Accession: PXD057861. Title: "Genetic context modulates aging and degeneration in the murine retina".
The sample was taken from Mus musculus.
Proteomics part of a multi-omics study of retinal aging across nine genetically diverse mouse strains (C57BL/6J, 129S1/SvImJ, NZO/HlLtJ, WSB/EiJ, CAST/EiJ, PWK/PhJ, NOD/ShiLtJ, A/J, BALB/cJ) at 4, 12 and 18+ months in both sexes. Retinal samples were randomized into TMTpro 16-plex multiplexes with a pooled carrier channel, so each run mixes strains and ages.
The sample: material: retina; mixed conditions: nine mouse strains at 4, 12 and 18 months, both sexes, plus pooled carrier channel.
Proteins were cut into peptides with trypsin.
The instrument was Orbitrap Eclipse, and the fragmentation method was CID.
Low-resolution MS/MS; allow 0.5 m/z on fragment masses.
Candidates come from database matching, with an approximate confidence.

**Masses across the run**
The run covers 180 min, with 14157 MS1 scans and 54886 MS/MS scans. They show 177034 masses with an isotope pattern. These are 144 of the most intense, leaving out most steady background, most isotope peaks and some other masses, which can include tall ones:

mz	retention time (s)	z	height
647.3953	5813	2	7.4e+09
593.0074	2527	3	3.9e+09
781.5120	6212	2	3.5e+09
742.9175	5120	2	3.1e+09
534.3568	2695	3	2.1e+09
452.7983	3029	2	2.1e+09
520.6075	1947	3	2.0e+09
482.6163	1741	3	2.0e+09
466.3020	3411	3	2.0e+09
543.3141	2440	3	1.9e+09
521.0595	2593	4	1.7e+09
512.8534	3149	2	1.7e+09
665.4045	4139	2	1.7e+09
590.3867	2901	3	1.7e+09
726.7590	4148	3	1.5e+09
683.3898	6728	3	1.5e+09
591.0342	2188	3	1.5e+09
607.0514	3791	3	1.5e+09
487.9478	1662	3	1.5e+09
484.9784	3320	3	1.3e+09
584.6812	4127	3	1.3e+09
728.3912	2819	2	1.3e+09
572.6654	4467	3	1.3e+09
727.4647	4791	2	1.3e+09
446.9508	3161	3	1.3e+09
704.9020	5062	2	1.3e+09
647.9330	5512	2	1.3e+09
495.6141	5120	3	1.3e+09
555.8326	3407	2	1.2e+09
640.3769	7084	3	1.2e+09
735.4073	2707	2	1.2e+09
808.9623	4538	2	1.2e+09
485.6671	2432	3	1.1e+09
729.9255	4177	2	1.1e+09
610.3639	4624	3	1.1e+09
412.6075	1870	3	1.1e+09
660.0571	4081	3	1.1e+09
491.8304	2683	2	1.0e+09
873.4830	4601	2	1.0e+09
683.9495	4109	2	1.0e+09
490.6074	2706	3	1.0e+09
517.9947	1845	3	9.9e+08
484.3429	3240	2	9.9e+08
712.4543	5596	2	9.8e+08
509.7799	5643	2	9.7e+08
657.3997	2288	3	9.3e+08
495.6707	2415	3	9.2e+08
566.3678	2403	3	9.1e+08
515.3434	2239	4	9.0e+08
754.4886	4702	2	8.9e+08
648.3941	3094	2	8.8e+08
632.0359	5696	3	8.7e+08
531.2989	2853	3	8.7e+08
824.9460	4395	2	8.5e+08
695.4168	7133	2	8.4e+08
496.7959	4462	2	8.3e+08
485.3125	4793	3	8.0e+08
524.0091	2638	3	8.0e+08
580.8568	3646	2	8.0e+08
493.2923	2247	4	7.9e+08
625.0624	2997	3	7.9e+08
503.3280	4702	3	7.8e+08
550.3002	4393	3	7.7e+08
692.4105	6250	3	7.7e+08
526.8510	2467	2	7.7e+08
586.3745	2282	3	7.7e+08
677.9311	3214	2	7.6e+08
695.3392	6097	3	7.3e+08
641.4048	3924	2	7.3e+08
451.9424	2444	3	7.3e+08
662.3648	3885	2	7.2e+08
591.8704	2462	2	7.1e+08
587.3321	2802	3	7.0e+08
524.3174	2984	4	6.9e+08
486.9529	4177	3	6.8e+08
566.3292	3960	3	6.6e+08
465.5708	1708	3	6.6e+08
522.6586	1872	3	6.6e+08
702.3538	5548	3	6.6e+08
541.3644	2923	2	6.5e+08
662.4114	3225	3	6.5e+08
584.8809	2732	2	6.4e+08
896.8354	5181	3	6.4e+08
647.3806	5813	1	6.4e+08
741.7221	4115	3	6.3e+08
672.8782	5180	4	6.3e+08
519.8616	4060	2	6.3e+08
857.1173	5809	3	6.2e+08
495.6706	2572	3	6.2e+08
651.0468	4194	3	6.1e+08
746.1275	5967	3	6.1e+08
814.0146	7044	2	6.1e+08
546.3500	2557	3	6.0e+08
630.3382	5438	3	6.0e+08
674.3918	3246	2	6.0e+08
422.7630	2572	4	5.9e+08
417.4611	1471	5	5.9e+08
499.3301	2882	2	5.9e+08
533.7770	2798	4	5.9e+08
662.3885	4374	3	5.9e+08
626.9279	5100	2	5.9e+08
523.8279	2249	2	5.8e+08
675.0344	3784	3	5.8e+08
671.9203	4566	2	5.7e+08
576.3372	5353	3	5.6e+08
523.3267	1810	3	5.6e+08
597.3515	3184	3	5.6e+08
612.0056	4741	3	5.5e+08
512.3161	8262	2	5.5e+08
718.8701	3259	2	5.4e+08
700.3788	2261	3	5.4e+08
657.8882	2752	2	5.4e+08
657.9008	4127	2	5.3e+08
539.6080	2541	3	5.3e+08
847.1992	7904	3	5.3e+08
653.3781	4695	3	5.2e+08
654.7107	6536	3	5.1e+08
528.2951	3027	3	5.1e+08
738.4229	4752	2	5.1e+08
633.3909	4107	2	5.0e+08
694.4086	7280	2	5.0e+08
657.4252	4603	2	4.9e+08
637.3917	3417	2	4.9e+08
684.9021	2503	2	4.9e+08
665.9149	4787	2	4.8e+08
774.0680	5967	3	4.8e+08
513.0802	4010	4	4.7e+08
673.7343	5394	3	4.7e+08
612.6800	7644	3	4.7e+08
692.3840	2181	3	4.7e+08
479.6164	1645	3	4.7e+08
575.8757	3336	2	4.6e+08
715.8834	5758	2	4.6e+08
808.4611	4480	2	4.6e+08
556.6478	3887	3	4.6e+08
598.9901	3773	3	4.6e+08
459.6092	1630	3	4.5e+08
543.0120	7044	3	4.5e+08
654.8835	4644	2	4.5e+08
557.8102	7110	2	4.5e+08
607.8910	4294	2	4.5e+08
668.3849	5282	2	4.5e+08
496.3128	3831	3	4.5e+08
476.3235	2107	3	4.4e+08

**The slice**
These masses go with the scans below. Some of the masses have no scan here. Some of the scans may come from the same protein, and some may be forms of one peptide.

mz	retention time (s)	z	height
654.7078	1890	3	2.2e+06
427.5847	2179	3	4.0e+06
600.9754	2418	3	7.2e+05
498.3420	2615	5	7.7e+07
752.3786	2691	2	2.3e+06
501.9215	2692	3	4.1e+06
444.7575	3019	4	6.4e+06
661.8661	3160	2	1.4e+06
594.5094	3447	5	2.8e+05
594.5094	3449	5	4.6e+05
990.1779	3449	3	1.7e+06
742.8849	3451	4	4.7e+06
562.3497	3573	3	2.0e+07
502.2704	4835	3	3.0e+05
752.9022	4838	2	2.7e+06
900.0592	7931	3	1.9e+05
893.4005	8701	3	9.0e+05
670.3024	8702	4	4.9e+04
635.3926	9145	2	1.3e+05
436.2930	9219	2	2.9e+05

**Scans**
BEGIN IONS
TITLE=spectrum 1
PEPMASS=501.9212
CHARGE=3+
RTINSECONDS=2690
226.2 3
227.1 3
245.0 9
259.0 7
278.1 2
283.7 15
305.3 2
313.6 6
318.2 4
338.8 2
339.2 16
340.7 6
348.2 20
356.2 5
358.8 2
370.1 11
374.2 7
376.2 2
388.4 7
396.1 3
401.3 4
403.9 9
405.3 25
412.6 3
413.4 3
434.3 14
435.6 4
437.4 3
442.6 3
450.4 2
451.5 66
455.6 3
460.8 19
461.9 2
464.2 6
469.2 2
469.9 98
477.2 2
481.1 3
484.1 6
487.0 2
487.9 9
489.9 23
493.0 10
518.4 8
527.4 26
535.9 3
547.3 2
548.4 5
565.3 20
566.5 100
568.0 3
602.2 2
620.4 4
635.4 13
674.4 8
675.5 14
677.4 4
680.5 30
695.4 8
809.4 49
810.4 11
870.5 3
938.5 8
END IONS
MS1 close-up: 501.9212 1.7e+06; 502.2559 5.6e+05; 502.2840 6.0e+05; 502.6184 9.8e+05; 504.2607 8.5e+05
Assigned peaks:
| m/z | ion |
|---|---|
| 566.5 | y2 |
| 469.9 | b5++ |
| 451.5 | y1 |
| 809.4 | b4 |
| 680.5 | b3 |
| 527.4 | b6++ |
| 405.3 | b4++ |
| 565.3 | b2 |
| 348.2 | y3++ |
| 460.8 | b5-H2O++ |
| 434.3 | b1 |
| 810.4 | b4 isotope |
| 403.9 | y4-H2O++ |
| 695.4 | y3 |
| 938.5 | b5 |
| 677.4 | y3-H2O |
| 535.9 | y6++ |
Candidate: (+304.21)-EMDEEDK(+304.21)
P(correct): 99%
Source protein: Translation machinery-associated protein 7 (Tma7, Q8K003)

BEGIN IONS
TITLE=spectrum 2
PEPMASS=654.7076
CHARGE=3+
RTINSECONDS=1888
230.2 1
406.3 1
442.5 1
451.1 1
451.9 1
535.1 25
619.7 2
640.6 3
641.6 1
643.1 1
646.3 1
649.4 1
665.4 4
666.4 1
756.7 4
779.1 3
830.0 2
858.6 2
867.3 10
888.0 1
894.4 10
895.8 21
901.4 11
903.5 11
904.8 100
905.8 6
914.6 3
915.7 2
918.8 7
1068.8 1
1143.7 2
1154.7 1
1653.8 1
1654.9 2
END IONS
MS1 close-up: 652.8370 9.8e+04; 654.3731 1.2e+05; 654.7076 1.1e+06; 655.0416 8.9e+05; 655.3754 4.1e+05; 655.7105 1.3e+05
Assigned peaks:
| m/z | ion |
|---|---|
| 535.1 | y4++ |
| 894.4 | b6 |
| 665.4 | b4 |
| 756.7 | b9++ |
| 779.1 | y9++ |
| 640.6 | y6-H2O++ |
| 666.4 | b4 isotope |
Candidate: (+304.21)-TSGDNDGQK(+304.21)K(+304.21)
P(correct): 99%
Source protein: Calmodulin regulator protein PCP4 (Pcp4, P63054)

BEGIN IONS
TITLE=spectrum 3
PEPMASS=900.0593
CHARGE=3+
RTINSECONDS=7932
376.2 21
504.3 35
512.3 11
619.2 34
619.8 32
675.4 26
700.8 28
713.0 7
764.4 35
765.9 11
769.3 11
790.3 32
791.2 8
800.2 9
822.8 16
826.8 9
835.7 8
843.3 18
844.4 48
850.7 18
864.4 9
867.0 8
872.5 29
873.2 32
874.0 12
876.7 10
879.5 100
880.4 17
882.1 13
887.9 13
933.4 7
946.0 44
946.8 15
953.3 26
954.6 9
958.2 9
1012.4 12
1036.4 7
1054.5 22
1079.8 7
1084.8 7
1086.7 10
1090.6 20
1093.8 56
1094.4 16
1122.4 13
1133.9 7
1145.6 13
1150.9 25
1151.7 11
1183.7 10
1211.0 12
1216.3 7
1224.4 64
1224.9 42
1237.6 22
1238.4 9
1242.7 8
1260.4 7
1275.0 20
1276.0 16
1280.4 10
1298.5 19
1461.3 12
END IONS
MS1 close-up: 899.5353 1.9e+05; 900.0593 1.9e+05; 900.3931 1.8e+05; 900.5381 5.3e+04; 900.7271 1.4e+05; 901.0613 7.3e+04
Assigned peaks: nothing assigned
Candidate: unknown

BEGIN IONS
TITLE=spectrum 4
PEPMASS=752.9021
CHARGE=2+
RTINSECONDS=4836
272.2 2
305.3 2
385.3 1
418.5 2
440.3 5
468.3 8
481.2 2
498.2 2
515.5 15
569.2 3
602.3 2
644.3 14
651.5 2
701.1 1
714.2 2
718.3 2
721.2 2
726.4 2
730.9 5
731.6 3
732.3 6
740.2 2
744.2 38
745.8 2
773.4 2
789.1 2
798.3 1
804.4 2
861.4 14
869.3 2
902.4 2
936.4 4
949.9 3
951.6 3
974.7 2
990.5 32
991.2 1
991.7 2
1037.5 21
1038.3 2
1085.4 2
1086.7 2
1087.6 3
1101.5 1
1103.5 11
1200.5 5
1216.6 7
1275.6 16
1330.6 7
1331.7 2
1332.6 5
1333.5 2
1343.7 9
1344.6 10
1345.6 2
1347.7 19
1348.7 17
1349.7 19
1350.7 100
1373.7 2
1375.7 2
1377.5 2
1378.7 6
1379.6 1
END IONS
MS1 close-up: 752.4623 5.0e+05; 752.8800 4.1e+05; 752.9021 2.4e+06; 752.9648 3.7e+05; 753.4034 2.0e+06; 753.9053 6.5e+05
Assigned peaks:
| m/z | ion |
|---|---|
| 744.2 | parent-H2O++ |
| 990.5 | b5 |
| 1037.5 | y8 |
| 515.5 | y4 |
| 861.4 | b4 |
| 644.3 | y5 |
| 1103.5 | b6 |
| 468.3 | b1 |
| 1330.6 | b8 |
| 1216.6 | b7 |
| 732.3 | b3 |
| 440.3 | a1 |
| 936.4 | y7 |
| 569.2 | b2 |
| 1331.7 | b8 isotope |
| 272.2 | y2-NH3 |
| 1085.4 | b6-H2O |
Candidate: (+304.21)-YTYEELLNR
P(correct): 99%
Source protein: Eukaryotic translation initiation factor 2 subunit 2 (Eif2s2, Q99L45)

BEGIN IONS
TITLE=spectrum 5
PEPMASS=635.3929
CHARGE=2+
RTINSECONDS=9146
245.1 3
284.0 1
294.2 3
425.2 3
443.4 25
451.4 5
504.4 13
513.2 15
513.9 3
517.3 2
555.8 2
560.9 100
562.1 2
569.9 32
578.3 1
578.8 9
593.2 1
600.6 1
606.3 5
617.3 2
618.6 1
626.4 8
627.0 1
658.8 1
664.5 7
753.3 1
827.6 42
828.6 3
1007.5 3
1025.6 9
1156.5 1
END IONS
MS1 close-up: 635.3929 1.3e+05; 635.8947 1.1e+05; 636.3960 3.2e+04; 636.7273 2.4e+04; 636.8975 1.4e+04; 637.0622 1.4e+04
Assigned peaks:
| m/z | ion |
|---|---|
| 827.6 | b4 |
| 443.4 | y4 |
| 1025.6 | b6 |
| 626.4 | parent-H2O++ |
| 664.5 | b3 |
| 606.3 | y5 |
| 828.6 | b4 isotope |
| 1007.5 | b6-H2O |
| 425.2 | y4-H2O |
| 245.1 | y2 |
Candidate: (+304.21)-VLFYPTLL
P(correct): 99%
Source protein: Phosphatidylglycerophosphatase and protein-tyrosine phosphatase 1 (Ptpmt1, Q66GT5)

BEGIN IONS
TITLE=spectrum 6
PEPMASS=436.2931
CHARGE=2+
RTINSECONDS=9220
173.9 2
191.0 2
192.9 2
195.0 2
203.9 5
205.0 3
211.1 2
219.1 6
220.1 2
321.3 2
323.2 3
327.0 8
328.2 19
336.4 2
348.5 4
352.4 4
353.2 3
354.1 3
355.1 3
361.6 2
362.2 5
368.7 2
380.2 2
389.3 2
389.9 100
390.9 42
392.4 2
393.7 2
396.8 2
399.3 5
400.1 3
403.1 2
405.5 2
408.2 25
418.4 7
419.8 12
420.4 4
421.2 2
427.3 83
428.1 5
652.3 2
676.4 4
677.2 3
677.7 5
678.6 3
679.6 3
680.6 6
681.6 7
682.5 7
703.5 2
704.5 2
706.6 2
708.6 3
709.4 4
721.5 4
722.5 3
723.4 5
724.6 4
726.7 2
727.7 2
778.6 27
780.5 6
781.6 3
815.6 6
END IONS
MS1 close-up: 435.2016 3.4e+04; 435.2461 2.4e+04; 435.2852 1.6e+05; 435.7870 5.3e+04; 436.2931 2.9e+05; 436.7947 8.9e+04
Assigned peaks: nothing assigned
Candidate: no confident match

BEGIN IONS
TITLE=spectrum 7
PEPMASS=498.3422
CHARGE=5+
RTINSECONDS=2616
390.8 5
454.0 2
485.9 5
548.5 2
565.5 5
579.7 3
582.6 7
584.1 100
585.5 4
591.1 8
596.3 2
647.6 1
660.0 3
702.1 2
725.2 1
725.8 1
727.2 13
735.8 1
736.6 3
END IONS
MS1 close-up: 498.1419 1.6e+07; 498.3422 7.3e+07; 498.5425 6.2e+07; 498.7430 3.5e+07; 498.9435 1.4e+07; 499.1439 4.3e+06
Assigned peaks:
| m/z | ion |
|---|---|
| 585.5 | b2++ |
| 660.0 | y6++ |
| 548.5 | y2 |
Candidate: (+304.21)-K(+304.21)K(+304.21)PLK(+304.21)QPK(+304.21)
P(correct): 80%
Alternative assignments: none of these 20%
Source protein: Translation machinery-associated protein 7 (Tma7, Q8K003), if the peptide is right

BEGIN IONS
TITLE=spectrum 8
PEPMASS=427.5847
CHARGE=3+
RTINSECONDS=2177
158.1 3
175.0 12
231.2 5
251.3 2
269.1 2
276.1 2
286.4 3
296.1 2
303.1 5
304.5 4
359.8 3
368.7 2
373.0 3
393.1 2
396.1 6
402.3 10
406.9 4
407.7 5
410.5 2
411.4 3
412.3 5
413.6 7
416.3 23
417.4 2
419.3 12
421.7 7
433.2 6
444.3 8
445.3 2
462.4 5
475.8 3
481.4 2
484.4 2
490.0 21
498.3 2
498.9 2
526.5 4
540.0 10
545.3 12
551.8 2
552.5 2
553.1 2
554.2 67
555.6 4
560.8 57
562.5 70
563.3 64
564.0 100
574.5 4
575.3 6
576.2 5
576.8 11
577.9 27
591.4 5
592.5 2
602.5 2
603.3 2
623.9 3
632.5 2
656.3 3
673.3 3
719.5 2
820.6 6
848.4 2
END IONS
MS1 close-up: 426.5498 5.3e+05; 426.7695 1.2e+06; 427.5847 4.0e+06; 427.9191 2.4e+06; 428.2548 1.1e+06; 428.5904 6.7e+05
Assigned peaks:
| m/z | ion |
|---|---|
| 554.2 | b6++ |
| 416.3 | y3 |
| 490.0 | b5++ |
| 545.3 | y4 |
| 175.0 | y1 |
| 820.6 | y6 |
| 303.1 | y2 |
| 673.3 | y5 |
| 719.5 | b3-NH3 |
| 417.4 | y3 isotope |
Candidate: (+304.21)-RFQELQR
P(correct): 99%
Source protein: Phosphoribosylformylglycinamidine synthase (Pfas, Q5SUR0)

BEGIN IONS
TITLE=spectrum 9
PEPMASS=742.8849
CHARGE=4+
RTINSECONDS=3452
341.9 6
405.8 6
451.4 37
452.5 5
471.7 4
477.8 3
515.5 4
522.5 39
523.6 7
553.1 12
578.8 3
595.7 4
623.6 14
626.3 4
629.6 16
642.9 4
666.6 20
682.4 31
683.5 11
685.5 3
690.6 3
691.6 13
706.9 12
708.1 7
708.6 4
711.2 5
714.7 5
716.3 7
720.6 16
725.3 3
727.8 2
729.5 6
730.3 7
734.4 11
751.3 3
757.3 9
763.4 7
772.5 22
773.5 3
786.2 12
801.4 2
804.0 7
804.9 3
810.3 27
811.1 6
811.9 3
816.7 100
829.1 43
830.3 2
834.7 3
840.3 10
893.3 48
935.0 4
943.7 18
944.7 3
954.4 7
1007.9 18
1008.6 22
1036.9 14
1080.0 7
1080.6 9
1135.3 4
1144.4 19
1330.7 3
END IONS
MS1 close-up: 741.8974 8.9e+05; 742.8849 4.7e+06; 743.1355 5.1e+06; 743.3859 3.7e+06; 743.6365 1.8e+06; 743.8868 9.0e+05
Assigned peaks:
| m/z | ion |
|---|---|
| 893.3 | b10++ |
| 829.1 | b9++ |
| 522.5 | y2 |
| 451.4 | y1 |
| 682.4 | y3 |
| 810.3 | y4 |
| 772.5 | b8++ |
| 1144.4 | b15++ |
| 943.7 | b11++ |
| 1007.9 | b12++ |
| 1036.9 | b13++ |
| 706.9 | b7++ |
| 683.5 | y3 isotope |
| 1080.0 | b14++ |
| 523.6 | y2 isotope |
| 954.4 | y6 |
| 405.8 | y4++ |
| 811.1 | y4 isotope |
| 341.9 | y3++ |
| 452.5 | y1 isotope |
| 477.8 | y6++ |
Candidate: (+304.21)-SSEDK(+304.21)QEMLQTEGSQC(+57.02)AK(+304.21)
P(correct): 99%
Source protein: V-type proton ATPase subunit H (Atp6v1h, Q8BVE3)

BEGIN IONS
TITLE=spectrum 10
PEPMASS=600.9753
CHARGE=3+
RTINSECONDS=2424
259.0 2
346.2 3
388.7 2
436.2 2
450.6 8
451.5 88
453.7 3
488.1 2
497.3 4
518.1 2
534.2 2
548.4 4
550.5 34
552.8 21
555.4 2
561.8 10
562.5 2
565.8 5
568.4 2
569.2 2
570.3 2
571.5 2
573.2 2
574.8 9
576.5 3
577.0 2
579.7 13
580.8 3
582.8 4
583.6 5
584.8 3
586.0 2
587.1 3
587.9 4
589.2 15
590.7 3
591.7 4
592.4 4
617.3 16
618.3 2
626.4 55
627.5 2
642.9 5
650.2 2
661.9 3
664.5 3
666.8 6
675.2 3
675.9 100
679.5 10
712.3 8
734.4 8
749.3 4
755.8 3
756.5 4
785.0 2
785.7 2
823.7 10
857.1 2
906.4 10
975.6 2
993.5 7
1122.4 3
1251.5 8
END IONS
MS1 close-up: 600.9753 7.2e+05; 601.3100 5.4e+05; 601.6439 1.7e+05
Assigned peaks:
| m/z | ion |
|---|---|
| 675.9 | b10++ |
| 451.5 | y1 |
| 626.4 | b9++ |
| 550.5 | y2 |
| 552.8 | b8-H2O++ |
| 617.3 | b9-H2O++ |
| 679.5 | y3 |
| 906.4 | b6 |
| 561.8 | b8++ |
| 1251.5 | b9 |
| 734.4 | b4 |
| 993.5 | b7 |
| 666.8 | b10-H2O++ |
| 548.4 | b2 |
| 1122.4 | b8 |
| 453.7 | b6++ |
Candidate: (+304.21)-NEGEGDSEEVK(+304.21)
P(correct): 99%
Source protein: CAAX prenyl protease 1 homolog (Zmpste24, Q80W54)

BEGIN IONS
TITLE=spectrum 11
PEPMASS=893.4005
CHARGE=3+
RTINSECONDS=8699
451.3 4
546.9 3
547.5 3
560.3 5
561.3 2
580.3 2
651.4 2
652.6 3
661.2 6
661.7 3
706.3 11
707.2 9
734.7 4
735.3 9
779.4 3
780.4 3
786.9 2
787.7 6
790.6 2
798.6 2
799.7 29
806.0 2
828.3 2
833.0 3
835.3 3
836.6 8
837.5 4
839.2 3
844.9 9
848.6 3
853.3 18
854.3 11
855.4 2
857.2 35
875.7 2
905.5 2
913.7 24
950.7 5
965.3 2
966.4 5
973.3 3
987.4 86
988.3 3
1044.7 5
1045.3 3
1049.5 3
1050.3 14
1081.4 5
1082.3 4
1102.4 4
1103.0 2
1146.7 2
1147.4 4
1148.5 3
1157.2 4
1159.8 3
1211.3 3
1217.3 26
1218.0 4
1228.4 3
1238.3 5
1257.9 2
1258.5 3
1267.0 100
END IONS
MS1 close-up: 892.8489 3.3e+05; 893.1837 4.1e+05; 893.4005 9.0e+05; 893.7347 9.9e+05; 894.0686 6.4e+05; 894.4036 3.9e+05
Assigned peaks:
| m/z | ion |
|---|---|
| 1267.0 | b19++ |
| 987.4 | b14++ |
| 857.2 | b12++ |
| 799.7 | b11++ |
| 1217.3 | b18++ |
| 913.7 | b13++ |
| 853.3 | y7 |
| 706.3 | y6 |
| 854.3 | y7 isotope |
| 735.3 | b10++ |
| 966.4 | y8 |
| 1044.7 | b15++ |
| 1081.4 | y9 |
| 1082.3 | y9 isotope |
| 780.4 | b5-H2O |
| 835.3 | y7-H2O |
Candidate: (+304.21)-AVHADFFNDFEDLFDDDDVQ
P(correct): 99%
Source protein: COP9 signalosome complex subunit 9 (Cops9, Q3U898)

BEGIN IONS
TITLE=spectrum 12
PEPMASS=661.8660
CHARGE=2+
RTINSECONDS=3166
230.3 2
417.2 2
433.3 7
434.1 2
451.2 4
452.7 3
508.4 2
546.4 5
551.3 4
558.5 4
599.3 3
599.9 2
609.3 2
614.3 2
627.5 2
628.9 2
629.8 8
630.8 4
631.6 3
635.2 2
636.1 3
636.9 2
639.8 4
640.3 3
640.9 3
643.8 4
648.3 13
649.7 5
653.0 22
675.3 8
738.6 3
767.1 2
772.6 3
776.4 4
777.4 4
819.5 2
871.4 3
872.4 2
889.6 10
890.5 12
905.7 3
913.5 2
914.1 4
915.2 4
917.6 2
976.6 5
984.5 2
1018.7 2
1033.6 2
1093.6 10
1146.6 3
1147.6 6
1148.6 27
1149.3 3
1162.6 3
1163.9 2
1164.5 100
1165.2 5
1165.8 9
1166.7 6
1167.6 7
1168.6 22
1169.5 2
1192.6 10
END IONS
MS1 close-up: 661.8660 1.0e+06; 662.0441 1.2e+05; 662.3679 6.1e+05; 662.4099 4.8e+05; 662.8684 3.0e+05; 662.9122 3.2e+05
Assigned peaks:
| m/z | ion |
|---|---|
| 1148.6 | b8 |
| 653.0 | parent-H2O++ |
| 648.3 | y6 |
| 890.5 | y8 |
| 889.6 | b5 |
| 675.3 | b3 |
| 433.3 | b1 |
| 976.6 | b6 |
| 546.4 | b2 |
| 776.4 | b4 |
| 871.4 | b5-H2O |
| 417.2 | y4-NH3 |
| 1033.6 | b7 |
Candidate: (+304.21)-QLETLSGDR
P(correct): 99%
Source protein: Keratin, type II cytoskeletal 71 (Krt71, Q9R0H5) (or a close relative), a common contaminant

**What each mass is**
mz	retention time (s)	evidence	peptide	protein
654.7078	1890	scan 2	(+304.21)-TSGDNDGQK(+304.21)K(+304.21)	Pcp4
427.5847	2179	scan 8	(+304.21)-RFQELQR	Pfas
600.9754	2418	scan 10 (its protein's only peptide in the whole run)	(+304.21)-NEGEGDSEEVK(+304.21)	Zmpste24 (rests on one peptide)
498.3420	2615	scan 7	(+304.21)-K(+304.21)K(+304.21)PLK(+304.21)QPK(+304.21) (uncertain)	Tma7, if the peptide is right
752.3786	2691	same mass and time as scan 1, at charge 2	(+304.21)-EMDEEDK(+304.21)	Tma7
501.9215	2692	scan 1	(+304.21)-EMDEEDK(+304.21)	Tma7
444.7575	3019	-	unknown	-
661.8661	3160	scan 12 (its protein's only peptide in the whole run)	(+304.21)-QLETLSGDR	Krt71 (or a close relative), a contaminant (rests on one peptide)
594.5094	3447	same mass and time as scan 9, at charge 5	(+304.21)-SSEDK(+304.21)QEMLQTEGSQC(+57.02)AK(+304.21)	Atp6v1h
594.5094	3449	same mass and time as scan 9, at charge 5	(+304.21)-SSEDK(+304.21)QEMLQTEGSQC(+57.02)AK(+304.21)	Atp6v1h
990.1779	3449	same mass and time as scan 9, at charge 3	(+304.21)-SSEDK(+304.21)QEMLQTEGSQC(+57.02)AK(+304.21)	Atp6v1h
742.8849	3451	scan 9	(+304.21)-SSEDK(+304.21)QEMLQTEGSQC(+57.02)AK(+304.21)	Atp6v1h
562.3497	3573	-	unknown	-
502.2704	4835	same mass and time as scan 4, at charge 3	(+304.21)-YTYEELLNR	Eif2s2
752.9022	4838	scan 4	(+304.21)-YTYEELLNR	Eif2s2
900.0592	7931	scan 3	unknown	-
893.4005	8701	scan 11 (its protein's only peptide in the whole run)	(+304.21)-AVHADFFNDFEDLFDDDDVQ	Cops9 (rests on one peptide)
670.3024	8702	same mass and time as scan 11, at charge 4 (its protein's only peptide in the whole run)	(+304.21)-AVHADFFNDFEDLFDDDDVQ	Cops9 (rests on one peptide)
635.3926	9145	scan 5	(+304.21)-VLFYPTLL	Ptpmt1
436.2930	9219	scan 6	unknown	-